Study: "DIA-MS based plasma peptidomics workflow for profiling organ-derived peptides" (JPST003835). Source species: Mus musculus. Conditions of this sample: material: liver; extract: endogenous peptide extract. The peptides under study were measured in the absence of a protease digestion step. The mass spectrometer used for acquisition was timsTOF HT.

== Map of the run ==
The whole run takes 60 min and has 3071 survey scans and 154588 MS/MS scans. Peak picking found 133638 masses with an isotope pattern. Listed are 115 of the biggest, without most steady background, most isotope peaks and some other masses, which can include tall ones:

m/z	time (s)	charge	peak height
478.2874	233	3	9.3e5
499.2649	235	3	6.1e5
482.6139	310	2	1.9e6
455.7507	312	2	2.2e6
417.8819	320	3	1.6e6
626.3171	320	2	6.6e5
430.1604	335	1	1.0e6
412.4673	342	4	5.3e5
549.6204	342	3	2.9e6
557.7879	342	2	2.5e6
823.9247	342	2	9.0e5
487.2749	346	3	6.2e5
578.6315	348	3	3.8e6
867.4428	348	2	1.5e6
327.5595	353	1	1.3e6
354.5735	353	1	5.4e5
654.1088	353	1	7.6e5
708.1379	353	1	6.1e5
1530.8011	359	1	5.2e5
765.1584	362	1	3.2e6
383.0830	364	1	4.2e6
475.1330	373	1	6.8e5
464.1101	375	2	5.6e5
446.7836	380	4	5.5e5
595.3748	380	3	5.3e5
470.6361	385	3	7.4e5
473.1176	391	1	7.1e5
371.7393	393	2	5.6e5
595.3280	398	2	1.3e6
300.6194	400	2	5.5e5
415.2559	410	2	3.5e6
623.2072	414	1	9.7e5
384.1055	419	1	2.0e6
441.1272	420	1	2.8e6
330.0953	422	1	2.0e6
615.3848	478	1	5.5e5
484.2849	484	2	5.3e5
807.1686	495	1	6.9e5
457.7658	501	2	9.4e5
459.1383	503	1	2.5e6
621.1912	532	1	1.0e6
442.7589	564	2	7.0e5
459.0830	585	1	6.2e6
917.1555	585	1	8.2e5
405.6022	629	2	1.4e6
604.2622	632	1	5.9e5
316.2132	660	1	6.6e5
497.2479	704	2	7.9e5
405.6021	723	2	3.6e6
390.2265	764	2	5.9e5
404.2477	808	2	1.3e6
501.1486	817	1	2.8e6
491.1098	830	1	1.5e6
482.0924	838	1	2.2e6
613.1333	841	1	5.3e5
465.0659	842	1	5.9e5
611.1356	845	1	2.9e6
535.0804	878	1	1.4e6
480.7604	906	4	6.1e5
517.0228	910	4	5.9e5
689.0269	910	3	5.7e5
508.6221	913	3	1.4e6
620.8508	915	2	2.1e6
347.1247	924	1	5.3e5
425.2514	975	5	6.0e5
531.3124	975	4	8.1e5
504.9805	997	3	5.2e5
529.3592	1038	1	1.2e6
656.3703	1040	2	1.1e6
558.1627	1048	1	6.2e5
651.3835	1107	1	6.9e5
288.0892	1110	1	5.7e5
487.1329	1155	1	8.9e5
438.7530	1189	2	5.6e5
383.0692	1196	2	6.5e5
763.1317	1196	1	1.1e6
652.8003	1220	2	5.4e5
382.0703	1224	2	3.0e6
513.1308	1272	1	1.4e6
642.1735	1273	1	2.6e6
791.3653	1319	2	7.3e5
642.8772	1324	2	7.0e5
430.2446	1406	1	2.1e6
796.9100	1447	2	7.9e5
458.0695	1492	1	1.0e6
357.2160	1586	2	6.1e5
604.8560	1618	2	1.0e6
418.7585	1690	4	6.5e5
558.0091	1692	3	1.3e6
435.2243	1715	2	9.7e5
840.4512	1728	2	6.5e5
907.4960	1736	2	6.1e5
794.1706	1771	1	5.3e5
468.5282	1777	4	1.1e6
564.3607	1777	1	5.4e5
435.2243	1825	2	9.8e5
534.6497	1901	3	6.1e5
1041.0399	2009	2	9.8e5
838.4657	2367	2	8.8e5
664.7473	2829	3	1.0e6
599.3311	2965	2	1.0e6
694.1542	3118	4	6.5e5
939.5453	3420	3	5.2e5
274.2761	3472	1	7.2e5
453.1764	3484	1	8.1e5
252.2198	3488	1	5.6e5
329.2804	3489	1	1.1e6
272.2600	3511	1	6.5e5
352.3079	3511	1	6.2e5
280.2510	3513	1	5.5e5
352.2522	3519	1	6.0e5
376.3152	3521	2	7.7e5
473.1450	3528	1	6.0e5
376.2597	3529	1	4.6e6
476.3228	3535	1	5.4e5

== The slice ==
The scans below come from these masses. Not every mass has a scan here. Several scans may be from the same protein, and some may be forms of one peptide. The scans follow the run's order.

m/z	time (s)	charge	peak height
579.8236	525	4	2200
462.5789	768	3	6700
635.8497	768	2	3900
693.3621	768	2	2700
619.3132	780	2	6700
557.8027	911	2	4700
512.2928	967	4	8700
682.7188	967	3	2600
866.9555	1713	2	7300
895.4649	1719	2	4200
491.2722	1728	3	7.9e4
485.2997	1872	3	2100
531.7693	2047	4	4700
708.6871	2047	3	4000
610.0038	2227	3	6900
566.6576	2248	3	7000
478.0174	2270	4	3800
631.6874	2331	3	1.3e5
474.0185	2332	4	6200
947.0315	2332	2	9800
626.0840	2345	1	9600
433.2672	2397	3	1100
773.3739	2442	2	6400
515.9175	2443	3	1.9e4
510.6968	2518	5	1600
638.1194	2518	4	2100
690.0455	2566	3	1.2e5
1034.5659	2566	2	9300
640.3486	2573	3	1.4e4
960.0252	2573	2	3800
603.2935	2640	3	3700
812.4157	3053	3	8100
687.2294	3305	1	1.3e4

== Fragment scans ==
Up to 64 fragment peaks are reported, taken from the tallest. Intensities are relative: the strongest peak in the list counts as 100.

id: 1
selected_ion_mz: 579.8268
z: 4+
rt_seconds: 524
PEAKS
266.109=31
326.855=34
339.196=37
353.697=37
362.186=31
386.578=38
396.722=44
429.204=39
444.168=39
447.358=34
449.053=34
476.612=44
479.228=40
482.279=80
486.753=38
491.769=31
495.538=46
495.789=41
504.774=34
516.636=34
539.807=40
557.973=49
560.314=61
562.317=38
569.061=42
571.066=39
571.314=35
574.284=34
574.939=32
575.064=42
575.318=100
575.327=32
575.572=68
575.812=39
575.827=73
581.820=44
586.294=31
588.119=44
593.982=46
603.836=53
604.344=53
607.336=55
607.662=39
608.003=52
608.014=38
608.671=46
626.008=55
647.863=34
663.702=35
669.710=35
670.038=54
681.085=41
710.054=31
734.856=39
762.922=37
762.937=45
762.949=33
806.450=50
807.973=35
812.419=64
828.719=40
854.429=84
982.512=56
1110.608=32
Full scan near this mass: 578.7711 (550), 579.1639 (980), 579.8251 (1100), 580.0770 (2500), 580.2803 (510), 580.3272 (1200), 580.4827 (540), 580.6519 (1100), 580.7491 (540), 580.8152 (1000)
Likeliest peptide: PRKDAHSTLLSKKETSNLYK (90%)
Fragment annotation:
575.32,parent-18^4
854.43,y7
575.83,parent-17^4 13C
575.57,parent-17^4
560.31,b10^2
982.51,y8
607.34,y16^3
670.04,b18^3 13C
603.84,b11^2
806.45,y14^2
762.94,y13^2
669.71,b18^3
1110.61,y9
491.77,y8^2

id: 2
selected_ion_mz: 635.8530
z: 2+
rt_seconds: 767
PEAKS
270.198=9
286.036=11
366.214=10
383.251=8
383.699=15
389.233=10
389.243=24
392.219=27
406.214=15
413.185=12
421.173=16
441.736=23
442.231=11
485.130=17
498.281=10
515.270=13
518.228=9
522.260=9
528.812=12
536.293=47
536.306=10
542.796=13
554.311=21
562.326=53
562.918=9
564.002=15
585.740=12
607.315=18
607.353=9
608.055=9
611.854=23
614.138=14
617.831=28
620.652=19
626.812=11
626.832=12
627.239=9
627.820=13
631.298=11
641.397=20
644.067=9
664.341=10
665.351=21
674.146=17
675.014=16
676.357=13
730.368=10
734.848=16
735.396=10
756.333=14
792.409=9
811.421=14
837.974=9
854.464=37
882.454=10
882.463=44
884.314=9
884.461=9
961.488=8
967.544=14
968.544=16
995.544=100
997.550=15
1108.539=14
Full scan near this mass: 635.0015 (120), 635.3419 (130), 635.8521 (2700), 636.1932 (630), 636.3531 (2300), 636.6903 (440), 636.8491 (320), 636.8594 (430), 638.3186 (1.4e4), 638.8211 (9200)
Likeliest peptide: RLEHQFALKE (99%)
Fragment annotation:
995.54,b8
562.33,b9^2
536.29,b4
854.46,y7-18
389.24,y3
441.74,b7^2
968.54,a8 13C
406.21,b6^2
811.42,b6
967.54,a8
626.83,parent-18^2
664.34,b5
882.45,b7
498.28,b8^2
735.40,y6
607.35,y5

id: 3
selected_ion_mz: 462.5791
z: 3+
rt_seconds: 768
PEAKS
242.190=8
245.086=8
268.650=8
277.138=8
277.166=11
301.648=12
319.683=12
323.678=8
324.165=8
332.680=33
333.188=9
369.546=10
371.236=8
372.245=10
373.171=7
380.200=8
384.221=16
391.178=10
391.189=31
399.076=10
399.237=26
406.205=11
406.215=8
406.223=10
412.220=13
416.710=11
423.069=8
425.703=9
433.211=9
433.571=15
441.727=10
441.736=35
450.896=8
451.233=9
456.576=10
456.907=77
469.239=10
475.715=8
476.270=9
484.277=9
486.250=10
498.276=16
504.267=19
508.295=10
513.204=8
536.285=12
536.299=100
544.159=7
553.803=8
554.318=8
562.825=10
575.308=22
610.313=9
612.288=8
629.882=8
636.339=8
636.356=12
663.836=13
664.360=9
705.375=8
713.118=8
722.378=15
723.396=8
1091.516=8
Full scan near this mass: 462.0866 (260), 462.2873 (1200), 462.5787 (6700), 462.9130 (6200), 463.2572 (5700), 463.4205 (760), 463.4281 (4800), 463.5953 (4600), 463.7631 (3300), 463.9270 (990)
Compared with scan 2, the neutral mass is about 115.02 Da heavier. The peaks in common include that scan's b4, b6^2, b7^2 and b8^2. Moved by the same mass: scan 2's y3 to 504.27 (y4 here), y5 to 722.38 (y6 here).
Likeliest peptide: RLEHQFALKED (99%)
Fragment annotation:
536.30,b4
456.91,parent-17^3
441.74,b7^2
332.68,b5^2
399.24,b3
575.31,y5
504.27,y4
498.28,b8^2
722.38,y6
636.36,a5
416.71,y7-18^2
391.18,y3
456.58,parent-18^3
486.25,y4-18
433.21,b7-17^2
664.36,b5
553.80,b9-17^2
268.65,b4^2
406.22,b6^2
323.68,b5-18^2
371.24,a3
324.17,b5-17^2
373.17,y3-18

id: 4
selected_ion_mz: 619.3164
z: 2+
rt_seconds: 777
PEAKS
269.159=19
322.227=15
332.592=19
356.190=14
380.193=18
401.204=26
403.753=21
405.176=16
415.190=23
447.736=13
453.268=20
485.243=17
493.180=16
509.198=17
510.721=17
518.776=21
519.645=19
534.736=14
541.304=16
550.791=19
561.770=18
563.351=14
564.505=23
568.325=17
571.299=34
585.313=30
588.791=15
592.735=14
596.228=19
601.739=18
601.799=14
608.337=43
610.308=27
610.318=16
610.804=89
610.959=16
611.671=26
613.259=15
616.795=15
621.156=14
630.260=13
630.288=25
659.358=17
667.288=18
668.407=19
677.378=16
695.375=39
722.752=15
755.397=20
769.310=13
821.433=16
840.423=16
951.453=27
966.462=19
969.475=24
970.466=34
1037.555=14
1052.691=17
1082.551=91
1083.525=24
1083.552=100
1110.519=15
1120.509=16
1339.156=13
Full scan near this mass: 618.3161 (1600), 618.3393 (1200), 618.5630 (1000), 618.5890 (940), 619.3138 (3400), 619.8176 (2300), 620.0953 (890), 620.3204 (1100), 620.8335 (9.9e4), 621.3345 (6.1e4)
Likeliest peptide: KGDNQSPIELH (90%)
Fragment annotation:
1083.55,b10 13C
1082.55,b10
610.80,parent-17^2
608.34,y5
695.38,y6
951.45,b9-18
610.31,parent-18^2
630.29,b6
969.48,b9
415.19,b4
269.16,y2
380.19,y3-18
485.24,b9^2
840.42,b8
613.26,b6-17

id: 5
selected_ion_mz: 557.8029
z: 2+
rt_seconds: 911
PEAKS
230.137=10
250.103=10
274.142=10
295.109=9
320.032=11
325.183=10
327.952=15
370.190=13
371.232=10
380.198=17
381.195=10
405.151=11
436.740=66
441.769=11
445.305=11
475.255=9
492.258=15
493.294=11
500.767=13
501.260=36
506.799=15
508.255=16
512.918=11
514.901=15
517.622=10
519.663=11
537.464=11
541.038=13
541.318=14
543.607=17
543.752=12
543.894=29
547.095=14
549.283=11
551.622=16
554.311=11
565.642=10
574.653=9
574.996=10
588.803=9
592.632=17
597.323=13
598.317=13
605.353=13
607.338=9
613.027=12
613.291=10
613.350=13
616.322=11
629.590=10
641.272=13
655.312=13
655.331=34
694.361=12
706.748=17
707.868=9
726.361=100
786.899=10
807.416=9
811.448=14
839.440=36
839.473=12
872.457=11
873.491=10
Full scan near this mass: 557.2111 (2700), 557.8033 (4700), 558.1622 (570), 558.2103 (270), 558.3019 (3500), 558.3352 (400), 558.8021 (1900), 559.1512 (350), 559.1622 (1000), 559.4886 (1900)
Relative to scan 2, this peptide measures about 156.10 Da lighter. Shared peaks include scan 2's y5. Moved by the same mass: scan 2's b4 to 380.20 (b3 here), b6 to 655.31 (b5 here), b7 to 726.36 (b6 here), b8 to 839.44 (b7 here).
Likeliest peptide: LEHQFALKE (99%)
Fragment annotation:
726.36,b6
436.74,y7^2
839.44,b7
501.26,y8^2
380.20,b3
508.26,b4
492.26,y8-18^2
811.45,a7
655.31,b5
872.46,y7
549.28,parent-17^2
371.23,y3-18
607.34,y5

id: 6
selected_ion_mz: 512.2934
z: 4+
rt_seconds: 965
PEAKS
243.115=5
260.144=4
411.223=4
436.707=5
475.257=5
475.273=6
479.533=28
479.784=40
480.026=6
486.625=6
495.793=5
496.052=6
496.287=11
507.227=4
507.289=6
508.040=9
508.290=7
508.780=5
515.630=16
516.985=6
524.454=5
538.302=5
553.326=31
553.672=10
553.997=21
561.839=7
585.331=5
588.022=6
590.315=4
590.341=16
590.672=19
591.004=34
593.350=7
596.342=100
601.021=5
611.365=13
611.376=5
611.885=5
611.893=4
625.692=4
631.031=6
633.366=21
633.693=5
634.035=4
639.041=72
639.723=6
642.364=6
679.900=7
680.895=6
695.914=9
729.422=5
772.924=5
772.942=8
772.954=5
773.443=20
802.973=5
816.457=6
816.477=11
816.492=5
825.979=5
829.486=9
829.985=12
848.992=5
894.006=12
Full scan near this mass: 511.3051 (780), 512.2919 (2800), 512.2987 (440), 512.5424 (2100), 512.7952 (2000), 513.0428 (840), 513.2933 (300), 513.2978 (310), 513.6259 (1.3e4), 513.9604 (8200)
Likeliest peptide: MKELSVHVRQQTRALLH (99%)
Fragment annotation:
596.34,y15^3
639.04,y16^3
479.78,y16^4 13C
553.33,y14^3
479.53,y16^4
515.63,y13^3
611.37,y10^2
829.99,y14^2 13C
894.01,y15^2
508.04,parent-17^4
829.49,y14^2
772.94,y13^2
508.29,parent-17^4 13C
561.84,y9^2
679.90,y11^2
631.03,b16^3
486.63,y12^3
243.12,b2-17
729.42,y12^2
260.14,b2

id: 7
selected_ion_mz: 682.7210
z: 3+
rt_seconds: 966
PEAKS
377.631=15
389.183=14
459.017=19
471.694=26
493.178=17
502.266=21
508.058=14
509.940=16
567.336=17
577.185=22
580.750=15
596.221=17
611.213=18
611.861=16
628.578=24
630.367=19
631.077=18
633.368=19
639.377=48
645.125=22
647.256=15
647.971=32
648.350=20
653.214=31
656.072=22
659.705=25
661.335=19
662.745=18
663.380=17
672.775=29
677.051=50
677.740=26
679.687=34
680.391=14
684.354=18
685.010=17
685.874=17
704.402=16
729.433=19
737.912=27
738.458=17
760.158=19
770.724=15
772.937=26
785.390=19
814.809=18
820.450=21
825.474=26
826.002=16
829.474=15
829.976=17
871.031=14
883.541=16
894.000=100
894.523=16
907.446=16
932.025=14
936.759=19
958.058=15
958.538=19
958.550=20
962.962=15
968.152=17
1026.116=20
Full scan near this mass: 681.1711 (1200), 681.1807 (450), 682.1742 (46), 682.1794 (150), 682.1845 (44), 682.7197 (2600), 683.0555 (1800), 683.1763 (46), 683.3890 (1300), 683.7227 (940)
Same neutral mass as scan 6, at another charge and at about the same time. The peaks in common include that scan's y13^2, y14^2 and y15^2.
Likeliest peptide: MKELSVHVRQQTRALLH (90%)
Fragment annotation:
894.00,y15^2
772.94,y13^2
502.27,b4
829.98,y14^2 13C
829.47,y14^2
389.18,b3

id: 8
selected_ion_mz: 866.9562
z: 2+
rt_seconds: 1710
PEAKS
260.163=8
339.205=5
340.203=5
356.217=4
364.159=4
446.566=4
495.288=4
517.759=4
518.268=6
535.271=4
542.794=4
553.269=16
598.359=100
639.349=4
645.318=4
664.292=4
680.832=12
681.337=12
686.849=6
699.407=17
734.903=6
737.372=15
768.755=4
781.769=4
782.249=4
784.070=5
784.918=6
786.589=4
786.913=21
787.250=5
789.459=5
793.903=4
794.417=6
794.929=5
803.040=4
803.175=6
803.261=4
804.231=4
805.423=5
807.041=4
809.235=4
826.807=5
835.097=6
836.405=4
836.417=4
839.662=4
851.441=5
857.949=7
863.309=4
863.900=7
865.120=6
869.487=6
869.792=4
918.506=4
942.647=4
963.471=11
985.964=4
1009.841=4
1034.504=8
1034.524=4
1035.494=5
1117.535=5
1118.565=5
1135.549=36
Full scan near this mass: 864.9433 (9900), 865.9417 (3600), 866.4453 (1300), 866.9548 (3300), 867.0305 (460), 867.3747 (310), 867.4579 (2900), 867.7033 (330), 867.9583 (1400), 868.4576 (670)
Likeliest peptide: AAGAGPGAGPQQATPGALLQ (90%)
Fragment annotation:
598.36,y6
1135.55,b14
699.41,y7
553.27,b8
963.47,b12
260.16,y2
1034.50,b13
857.95,parent-18^2
1117.54,b14-18
339.21,internal PGAL
356.22,y3-17
535.27,b8-18

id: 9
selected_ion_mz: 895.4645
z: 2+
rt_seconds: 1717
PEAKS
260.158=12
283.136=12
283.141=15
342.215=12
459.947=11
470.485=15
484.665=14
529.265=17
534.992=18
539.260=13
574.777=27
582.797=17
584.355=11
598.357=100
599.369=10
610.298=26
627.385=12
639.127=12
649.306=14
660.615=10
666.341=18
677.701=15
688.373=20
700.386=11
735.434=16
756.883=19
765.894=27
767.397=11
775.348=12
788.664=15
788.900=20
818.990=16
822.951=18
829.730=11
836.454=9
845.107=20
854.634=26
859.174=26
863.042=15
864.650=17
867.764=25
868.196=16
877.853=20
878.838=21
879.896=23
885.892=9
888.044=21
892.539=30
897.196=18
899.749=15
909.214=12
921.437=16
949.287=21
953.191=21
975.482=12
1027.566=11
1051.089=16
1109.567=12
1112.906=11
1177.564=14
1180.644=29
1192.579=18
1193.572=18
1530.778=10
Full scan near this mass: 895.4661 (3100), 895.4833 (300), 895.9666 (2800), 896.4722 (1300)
Compared with scan 8, the neutral mass is about 57.02 Da heavier. Shared peaks include that scan's y2 and y6. Moved by the same mass: that scan's b8 to 610.30 (b9 here), b14 to 1192.58 (b15 here).
Likeliest peptide: GAAGAGPGAGPQQATPGALLQ (60%)
Fragment annotation:
598.36,y6
1180.64,y12
610.30,b9
1192.58,b15
649.31,b10-18
539.26,b8
260.16,y2
1530.78,b19

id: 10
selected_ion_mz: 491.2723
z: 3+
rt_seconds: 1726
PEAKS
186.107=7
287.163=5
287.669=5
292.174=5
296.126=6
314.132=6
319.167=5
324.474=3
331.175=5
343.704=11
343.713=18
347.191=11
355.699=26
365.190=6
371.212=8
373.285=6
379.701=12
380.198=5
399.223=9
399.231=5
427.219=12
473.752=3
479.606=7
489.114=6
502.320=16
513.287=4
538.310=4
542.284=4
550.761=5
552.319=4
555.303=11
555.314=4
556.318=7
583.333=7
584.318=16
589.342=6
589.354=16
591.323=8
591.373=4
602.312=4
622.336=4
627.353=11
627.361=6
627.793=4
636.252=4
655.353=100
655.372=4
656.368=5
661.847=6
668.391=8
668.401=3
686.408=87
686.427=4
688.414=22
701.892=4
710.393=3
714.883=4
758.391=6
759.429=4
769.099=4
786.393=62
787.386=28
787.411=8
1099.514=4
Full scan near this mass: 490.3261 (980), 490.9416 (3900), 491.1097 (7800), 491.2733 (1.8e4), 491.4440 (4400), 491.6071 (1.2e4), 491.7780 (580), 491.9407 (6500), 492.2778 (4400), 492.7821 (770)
Likeliest peptide: AGLRGEAMPSELKL (90%)
Fragment annotation:
655.35,b7
686.41,y6
786.39,b8
502.32,y4
584.32,b6
589.35,y5
427.22,internal PSEL
343.70,y6^2
556.32,a6
661.85,b13-18^2
314.13,internal PSE
296.13,internal PSE-18
373.29,y3
627.36,a7
1099.51,b11
555.31,internal PSELK
668.40,y6-18

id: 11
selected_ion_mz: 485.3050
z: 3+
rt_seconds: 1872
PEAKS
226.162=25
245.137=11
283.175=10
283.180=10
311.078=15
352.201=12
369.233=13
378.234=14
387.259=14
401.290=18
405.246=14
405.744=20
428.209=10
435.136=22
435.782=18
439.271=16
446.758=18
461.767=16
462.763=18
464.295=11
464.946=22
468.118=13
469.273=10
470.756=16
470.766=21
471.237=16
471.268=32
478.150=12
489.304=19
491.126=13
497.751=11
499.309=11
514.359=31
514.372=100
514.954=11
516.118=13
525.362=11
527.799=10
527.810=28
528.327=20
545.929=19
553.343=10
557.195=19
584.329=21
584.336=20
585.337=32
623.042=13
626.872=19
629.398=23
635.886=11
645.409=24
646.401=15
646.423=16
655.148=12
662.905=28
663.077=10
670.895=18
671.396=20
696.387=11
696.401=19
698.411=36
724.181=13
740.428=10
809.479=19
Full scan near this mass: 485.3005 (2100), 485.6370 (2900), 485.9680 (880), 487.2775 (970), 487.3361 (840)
Likeliest peptide: LARWGPKMLLLR (90%)
Fragment annotation:
514.37,y4
645.41,y5
470.77,b8^2
584.33,b5
671.40,y11^2 13C
809.48,b7
626.87,y10-17^2
435.78,y7^2
401.29,y3
670.90,y11^2
461.77,b8-18^2
387.26,y6^2
405.25,b7^2
464.30,y8^2
283.18,internal GPK

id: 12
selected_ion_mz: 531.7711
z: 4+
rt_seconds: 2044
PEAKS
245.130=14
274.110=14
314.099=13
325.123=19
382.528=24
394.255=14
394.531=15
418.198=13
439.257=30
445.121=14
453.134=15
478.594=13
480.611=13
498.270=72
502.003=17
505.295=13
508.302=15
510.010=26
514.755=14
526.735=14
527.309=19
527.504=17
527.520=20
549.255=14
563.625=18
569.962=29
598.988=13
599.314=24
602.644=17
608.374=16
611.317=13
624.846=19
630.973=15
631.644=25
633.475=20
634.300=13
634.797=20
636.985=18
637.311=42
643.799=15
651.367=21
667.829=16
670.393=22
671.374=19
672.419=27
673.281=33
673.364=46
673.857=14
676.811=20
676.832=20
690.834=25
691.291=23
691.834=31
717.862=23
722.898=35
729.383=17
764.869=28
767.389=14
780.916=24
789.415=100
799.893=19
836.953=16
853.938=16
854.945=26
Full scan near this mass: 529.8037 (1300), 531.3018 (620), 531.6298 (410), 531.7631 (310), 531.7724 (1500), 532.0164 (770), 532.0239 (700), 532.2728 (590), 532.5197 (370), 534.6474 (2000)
Likeliest peptide: SKDSEGSWFRSLFVHKVD (90%)
Fragment annotation:
789.42,y13^2
498.27,y4
673.28,b7-18
510.01,y17^4
690.83,b12^2
780.92,y13-17^2
691.29,b7
634.80,b11^2 13C
636.99,y16^3
527.50,parent-17^4
853.94,y14^2
418.20,b4
478.59,y11^3
634.30,b11^2

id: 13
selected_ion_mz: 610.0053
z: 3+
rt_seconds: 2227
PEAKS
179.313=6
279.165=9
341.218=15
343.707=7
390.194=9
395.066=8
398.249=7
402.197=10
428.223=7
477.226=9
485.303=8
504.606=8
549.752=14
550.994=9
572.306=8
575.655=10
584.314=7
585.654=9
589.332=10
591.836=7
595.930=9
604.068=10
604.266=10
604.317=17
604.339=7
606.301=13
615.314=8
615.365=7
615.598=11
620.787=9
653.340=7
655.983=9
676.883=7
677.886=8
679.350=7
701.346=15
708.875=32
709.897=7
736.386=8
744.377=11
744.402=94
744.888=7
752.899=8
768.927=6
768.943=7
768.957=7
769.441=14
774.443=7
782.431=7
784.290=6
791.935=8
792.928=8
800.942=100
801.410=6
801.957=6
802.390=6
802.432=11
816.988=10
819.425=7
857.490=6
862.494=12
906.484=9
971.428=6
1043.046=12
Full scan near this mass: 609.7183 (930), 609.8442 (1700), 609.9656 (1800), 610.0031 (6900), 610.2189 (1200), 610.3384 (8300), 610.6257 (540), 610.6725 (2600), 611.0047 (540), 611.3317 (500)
Likeliest peptide: NLLAGLRGEAM[+15.9949]PSELKL (90%)
Fragment annotation:
800.94,y15^2
744.40,y14^2
708.88,y13^2
341.22,b3
769.44,y15-64^2 13C
791.94,y15-18^2
485.30,y4-17
615.31,y11-17^2
768.94,y15-64^2
343.71,y6^2
398.25,b8^2
676.88,y13-64^2
604.34,parent-17^3
857.49,y16^2

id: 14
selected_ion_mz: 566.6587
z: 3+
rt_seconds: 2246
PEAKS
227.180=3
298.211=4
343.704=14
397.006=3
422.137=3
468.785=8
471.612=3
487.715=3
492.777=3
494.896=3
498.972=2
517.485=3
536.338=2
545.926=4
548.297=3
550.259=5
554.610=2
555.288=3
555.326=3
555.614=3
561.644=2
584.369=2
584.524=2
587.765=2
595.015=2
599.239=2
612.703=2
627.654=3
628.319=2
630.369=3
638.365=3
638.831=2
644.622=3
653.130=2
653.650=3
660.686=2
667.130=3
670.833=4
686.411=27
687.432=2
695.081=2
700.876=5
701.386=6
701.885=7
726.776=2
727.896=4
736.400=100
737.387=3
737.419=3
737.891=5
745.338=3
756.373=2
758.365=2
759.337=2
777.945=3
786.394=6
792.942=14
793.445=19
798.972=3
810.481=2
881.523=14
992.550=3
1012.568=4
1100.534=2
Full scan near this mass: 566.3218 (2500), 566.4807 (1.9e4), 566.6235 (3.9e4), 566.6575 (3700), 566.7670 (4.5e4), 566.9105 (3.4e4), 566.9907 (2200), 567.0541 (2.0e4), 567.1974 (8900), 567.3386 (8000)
Compared with scan 10, the neutral mass is about 226.16 Da heavier. The peaks in common include that scan's y6 and y6^2. Moved by the same mass: that scan's b6 to 810.48 (b8 here), b7 to 881.52 (b9 here), b8 to 1012.57 (b10 here).
Likeliest peptide: LLAGLRGEAMPSELKL (90%)
Fragment annotation:
736.40,y14^2
686.41,y6
793.45,b8-17
792.94,y15^2
881.52,b9
343.70,y6^2
700.88,y13^2
1012.57,b10
298.21,b3
727.90,y14-17^2
227.18,b2
810.48,b8

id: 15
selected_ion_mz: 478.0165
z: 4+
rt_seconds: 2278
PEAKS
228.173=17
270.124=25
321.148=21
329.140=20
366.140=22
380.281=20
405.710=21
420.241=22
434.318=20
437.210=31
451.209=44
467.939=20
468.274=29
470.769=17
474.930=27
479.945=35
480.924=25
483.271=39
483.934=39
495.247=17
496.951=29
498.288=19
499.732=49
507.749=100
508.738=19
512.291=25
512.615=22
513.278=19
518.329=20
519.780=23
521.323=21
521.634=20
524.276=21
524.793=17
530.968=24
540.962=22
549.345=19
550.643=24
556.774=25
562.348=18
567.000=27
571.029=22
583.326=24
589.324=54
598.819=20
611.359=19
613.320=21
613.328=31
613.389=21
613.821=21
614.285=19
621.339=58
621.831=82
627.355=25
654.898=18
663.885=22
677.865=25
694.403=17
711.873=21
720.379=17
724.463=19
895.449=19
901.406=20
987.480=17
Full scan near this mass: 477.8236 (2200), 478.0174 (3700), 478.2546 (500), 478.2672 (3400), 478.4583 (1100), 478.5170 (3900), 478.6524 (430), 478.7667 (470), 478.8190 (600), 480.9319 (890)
Likeliest peptide: HMESRIM[+15.9949]IPLKISPLQ (55%) or HM[+15.9949]ESRIMIPLKISPLQ (15%)
Localization is not certain.
Fragment annotation, taking the likeliest candidate:
507.75,b8^2
451.21,b7^2
550.64,b14^3
321.15,b5^2
901.41,b7

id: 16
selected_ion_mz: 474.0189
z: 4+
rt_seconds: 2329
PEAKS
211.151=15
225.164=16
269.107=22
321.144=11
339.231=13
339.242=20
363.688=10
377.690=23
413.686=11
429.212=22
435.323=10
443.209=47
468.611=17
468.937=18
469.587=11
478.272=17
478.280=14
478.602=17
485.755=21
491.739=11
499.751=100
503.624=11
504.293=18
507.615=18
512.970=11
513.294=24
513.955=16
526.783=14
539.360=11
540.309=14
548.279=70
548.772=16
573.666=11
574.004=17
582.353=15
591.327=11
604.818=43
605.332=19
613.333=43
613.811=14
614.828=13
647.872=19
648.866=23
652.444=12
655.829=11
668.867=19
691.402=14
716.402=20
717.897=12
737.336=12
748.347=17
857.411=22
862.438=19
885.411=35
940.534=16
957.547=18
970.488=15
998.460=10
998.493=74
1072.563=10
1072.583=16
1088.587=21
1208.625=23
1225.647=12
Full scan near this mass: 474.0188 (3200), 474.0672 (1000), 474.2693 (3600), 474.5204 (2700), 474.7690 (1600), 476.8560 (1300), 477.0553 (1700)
Likeliest peptide: HMESRIMIPLKISPLQ (99%)
Fragment annotation:
499.75,b8^2
998.49,b8
548.28,b9^2
443.21,b7^2
604.82,b10^2
885.41,b7
377.69,b6^2
1208.63,b10
269.11,b2
857.41,a7
716.40,b12-18^2
339.24,internal PLK
668.87,b11^2
540.31,y5-17
737.34,b6-17
321.14,b5^2
539.36,internal PLKIS

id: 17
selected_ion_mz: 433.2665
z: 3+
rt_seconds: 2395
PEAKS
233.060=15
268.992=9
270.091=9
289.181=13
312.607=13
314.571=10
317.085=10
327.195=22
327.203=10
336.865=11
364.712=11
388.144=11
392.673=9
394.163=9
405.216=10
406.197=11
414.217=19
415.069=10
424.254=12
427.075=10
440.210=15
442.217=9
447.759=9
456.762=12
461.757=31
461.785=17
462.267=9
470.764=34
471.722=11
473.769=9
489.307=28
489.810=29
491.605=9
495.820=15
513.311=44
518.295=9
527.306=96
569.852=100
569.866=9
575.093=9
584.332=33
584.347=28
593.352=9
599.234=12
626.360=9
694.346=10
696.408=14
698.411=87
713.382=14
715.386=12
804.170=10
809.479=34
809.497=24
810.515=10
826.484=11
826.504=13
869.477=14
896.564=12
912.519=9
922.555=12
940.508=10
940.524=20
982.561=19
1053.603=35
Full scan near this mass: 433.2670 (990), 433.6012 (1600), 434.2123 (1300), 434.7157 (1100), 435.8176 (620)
Relative to scan 11, the neutral mass is about 156.12 Da lighter. The peaks in common include that scan's b5, b7 and b8^2.
Likeliest peptide: LARWGPKMLLL (99%)
Fragment annotation:
527.31,b4
1053.60,b9
809.48,b7
470.76,b8^2
584.33,b5
461.76,b8-18^2
489.31,y4
940.52,b8
414.22,internal GPKM
518.30,b9-18^2
912.52,a8

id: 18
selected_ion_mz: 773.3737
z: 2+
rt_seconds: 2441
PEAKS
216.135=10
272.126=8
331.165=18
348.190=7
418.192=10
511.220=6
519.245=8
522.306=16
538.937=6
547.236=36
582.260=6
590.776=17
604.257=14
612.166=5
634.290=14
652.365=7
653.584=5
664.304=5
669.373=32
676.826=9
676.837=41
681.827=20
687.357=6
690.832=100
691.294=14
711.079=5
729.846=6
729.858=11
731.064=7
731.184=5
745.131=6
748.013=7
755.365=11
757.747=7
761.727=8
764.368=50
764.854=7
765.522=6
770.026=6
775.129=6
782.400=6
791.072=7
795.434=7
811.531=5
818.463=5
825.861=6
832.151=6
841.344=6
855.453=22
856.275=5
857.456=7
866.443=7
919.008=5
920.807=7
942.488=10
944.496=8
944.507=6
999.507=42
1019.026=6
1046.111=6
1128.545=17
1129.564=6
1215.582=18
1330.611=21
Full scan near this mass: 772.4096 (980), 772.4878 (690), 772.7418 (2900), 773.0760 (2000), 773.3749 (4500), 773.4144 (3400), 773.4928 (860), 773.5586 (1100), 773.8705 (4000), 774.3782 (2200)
Compared with scan 12, the neutral mass is about 578.32 Da lighter. Recurring here: scan 12's b4, b7, b11^2 and b12^2.
Likeliest peptide: SKDSEGSWFRSLF (99%)
Fragment annotation:
690.83,b12^2
764.37,parent-18^2
999.51,y8
547.24,b5
669.37,y5
855.45,y6
1330.61,y11
681.83,b12-18^2
1215.58,y10
331.17,b3
1128.55,y9
590.78,b10^2
522.31,y4
634.29,b11^2
604.26,b6
691.29,b7
729.86,y12^2
942.49,y7
418.19,b4
216.14,b2
519.25,a5
764.85,parent-17^2
348.19,y3-18
582.26,b10-17^2

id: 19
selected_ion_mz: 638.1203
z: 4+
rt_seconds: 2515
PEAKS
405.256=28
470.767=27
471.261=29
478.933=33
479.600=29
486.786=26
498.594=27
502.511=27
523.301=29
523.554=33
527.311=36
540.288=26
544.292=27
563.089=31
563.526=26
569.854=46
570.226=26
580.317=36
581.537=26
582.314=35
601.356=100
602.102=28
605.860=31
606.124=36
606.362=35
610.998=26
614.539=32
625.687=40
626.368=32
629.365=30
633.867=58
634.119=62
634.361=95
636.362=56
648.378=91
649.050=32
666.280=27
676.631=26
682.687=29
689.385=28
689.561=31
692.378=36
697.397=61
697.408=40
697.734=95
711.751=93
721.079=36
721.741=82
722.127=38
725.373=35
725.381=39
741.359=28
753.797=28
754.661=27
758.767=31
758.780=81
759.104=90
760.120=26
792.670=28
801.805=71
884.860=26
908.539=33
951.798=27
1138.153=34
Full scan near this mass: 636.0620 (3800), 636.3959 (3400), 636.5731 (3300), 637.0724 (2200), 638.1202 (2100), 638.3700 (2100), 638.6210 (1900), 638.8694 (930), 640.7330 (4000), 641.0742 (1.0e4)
Likeliest peptide: LARWGPKMLLLRLEHQFALKE (90%)
Fragment annotation:
697.73,b17^3 13C
648.38,b16^3
758.78,b19^3
634.12,parent-17^4 13C
697.40,b17^3
633.87,parent-17^4
692.38,y11^2
721.08,b18^3
527.31,b4
470.77,b8^2

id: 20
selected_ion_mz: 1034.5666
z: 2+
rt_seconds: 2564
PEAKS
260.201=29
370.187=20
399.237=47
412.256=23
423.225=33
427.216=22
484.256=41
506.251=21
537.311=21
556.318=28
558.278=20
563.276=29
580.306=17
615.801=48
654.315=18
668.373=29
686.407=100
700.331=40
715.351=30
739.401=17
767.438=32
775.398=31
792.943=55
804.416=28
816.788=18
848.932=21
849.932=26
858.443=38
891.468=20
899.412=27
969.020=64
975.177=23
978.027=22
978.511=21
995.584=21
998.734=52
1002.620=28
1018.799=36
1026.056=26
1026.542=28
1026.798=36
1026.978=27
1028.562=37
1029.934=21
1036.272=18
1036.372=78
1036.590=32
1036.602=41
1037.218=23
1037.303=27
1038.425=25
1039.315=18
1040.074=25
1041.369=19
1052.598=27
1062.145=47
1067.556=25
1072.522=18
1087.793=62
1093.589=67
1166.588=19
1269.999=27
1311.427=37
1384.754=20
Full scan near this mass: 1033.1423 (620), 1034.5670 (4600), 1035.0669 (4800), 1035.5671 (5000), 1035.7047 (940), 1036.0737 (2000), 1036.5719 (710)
Compared with scan 14, the neutral mass is about 370.16 Da heavier. Shared peaks include scan 14's y6 and y15^2. Shifted by that mass: that scan's b3 to 668.37 (b7 here).
Likeliest peptide: AANNLLAGLRGEAMPSELKL (90%)
Fragment annotation:
686.41,y6
969.02,b19^2
792.94,y15^2
484.26,b5
775.40,b16-17^2
260.20,y2
668.37,b7
1026.06,parent-17^2
580.31,b6-17

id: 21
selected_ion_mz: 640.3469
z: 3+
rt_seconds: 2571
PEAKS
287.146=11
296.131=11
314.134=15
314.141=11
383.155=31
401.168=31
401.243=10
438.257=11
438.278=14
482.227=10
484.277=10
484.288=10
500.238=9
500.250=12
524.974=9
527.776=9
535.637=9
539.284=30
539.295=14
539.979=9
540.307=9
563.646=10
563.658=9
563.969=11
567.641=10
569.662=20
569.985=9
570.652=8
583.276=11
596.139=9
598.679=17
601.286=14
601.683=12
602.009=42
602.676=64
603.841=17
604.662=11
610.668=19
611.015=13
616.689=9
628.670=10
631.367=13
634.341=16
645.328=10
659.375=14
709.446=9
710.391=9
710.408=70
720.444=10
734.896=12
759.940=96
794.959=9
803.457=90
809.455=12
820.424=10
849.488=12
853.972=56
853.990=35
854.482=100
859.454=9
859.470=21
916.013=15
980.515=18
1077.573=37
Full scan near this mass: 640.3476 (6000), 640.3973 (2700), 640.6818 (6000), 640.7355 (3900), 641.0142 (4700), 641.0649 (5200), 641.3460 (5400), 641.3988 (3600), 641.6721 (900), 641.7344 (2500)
Likeliest peptide: DPTSVTLKPMEIRTFLA (99%)
Fragment annotation:
759.94,y13^2
803.46,y14^2
710.41,y12^2
853.97,y15^2
602.01,y16^3
1077.57,y9
383.16,b4-18
401.17,b4
980.52,y8
634.34,parent-18^3
314.13,b3
601.29,b6
539.30,y9^2
849.49,y7
734.90,b13^2
583.28,b6-18
482.23,b5-18
401.24,internal SVTL
720.44,y6
500.24,b5

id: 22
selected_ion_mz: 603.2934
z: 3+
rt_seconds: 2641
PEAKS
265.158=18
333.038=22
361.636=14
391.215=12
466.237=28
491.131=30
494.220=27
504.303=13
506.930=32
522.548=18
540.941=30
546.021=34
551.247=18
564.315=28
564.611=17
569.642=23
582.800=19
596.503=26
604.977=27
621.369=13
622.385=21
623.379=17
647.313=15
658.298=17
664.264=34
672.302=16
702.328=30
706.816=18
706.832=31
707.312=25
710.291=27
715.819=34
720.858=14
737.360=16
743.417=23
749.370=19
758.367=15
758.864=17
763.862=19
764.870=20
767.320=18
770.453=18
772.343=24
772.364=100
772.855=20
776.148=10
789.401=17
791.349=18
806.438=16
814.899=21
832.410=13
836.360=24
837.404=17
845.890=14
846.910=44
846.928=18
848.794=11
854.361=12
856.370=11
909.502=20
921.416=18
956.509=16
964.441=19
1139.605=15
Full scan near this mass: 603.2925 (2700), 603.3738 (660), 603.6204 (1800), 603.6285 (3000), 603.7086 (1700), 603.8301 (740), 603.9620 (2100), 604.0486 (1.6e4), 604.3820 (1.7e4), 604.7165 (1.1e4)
Likeliest peptide: YSKDSEGSWFRSLFV (99%)
Fragment annotation:
772.36,b13^2
715.82,b12^2
706.83,y12-17^2
494.22,b4
710.29,b6
707.31,b12-17^2
763.86,b13-17^2
706.82,b12-18^2
265.16,y2
767.32,b7
672.30,b11^2
845.89,b14^2
621.37,y5
854.36,b8

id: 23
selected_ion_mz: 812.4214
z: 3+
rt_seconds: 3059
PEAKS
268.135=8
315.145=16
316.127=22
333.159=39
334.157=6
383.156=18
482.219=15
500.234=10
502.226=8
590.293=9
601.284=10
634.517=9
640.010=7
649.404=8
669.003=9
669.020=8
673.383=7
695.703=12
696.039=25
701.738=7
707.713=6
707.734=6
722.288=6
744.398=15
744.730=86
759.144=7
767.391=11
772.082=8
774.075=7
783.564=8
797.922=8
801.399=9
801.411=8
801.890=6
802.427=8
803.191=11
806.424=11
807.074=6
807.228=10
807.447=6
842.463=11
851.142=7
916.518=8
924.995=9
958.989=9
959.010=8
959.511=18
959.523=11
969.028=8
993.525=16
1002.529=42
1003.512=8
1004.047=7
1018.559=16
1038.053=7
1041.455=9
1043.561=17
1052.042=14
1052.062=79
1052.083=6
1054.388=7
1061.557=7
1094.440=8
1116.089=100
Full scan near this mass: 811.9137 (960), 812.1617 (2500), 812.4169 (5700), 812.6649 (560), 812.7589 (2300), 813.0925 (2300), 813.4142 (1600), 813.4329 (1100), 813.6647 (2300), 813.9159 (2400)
Likeliest peptide: DPTSVTLKPM[+15.9949]EIRTFLASVQW (90%)
Fragment annotation:
1116.09,b20^2
1052.06,b19^2
1002.53,b18^2
333.16,y2
316.13,y2-17
383.16,b4-18
959.51,y16-18^2
1043.56,b19-17^2
315.15,y2-18
993.53,b18-18^2
482.22,b5-18
842.46,b8
806.42,parent-18^3
601.28,b6
500.23,b5
590.29,y5
959.01,b17^2
502.23,y4-17

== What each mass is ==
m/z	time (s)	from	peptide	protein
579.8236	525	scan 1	PRKDAHSTLLSKKETSNLYK	Nipsnap1
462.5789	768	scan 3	RLEHQFALKED	Man2b1
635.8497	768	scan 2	RLEHQFALKE	Man2b1
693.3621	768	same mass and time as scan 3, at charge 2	RLEHQFALKED	Man2b1
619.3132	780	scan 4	KGDNQSPIELH	-
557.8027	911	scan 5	LEHQFALKE	Man2b1
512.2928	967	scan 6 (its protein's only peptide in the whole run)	MKELSVHVRQQTRALLH	Abca6 (rests on one peptide)
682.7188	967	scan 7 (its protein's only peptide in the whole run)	MKELSVHVRQQTRALLH	Abca6 (rests on one peptide)
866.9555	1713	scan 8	AAGAGPGAGPQQATPGALLQ	Snrnp40
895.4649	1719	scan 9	GAAGAGPGAGPQQATPGALLQ (uncertain)	Snrnp40, if the peptide is right
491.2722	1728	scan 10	AGLRGEAMPSELKL	Grhpr
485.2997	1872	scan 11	LARWGPKMLLLR	Man2b1
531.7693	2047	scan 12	SKDSEGSWFRSLFVHKVD	Nipsnap1
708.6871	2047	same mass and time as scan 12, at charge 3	SKDSEGSWFRSLFVHKVD	Nipsnap1
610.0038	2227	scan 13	NLLAGLRGEAM[+15.9949]PSELKL	Grhpr
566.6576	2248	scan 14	LLAGLRGEAMPSELKL	Grhpr
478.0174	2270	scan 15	HMESRIM[+15.9949]IPLKISPLQ (uncertain)	Nipsnap1, if the peptide is right
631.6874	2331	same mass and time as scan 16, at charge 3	HMESRIMIPLKISPLQ	Nipsnap1
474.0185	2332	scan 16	HMESRIMIPLKISPLQ	Nipsnap1
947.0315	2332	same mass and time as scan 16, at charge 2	HMESRIMIPLKISPLQ	Nipsnap1
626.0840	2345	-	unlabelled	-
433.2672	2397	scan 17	LARWGPKMLLL	Man2b1
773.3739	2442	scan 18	SKDSEGSWFRSLF	Nipsnap1
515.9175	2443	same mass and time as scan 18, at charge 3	SKDSEGSWFRSLF	Nipsnap1
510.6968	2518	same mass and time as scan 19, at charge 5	LARWGPKMLLLRLEHQFALKE	Man2b1
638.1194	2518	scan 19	LARWGPKMLLLRLEHQFALKE	Man2b1
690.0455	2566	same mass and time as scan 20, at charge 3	AANNLLAGLRGEAMPSELKL	Grhpr
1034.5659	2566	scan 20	AANNLLAGLRGEAMPSELKL	Grhpr
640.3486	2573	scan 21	DPTSVTLKPMEIRTFLA	Man2b1
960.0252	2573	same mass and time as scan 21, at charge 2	DPTSVTLKPMEIRTFLA	Man2b1
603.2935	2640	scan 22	YSKDSEGSWFRSLFV	Nipsnap1
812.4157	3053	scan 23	DPTSVTLKPM[+15.9949]EIRTFLASVQW	Man2b1
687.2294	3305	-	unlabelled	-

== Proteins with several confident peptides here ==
- Scans 1, 12, 16, 18 and 22: 5 peptides of Protein NipSnap homolog 1 (Nipsnap1, O55125). These scans cover residues 35-73 and 269-284 of its 284 residues. Scan 15 may belong here too.
- Scans 2, 3, 5, 11, 17, 19, 21 and 23: 8 peptides of Lysosomal alpha-mannosidase (Man2b1, O09159). These scans cover residues 906-927 and 987-1007 of its 1013 residues.
- Scans 10, 13, 14 and 20: 4 peptides of Glyoxylate reductase/hydroxypyruvate reductase (Grhpr, Q91Z53). These scans cover residues 309-328 of its 328 residues.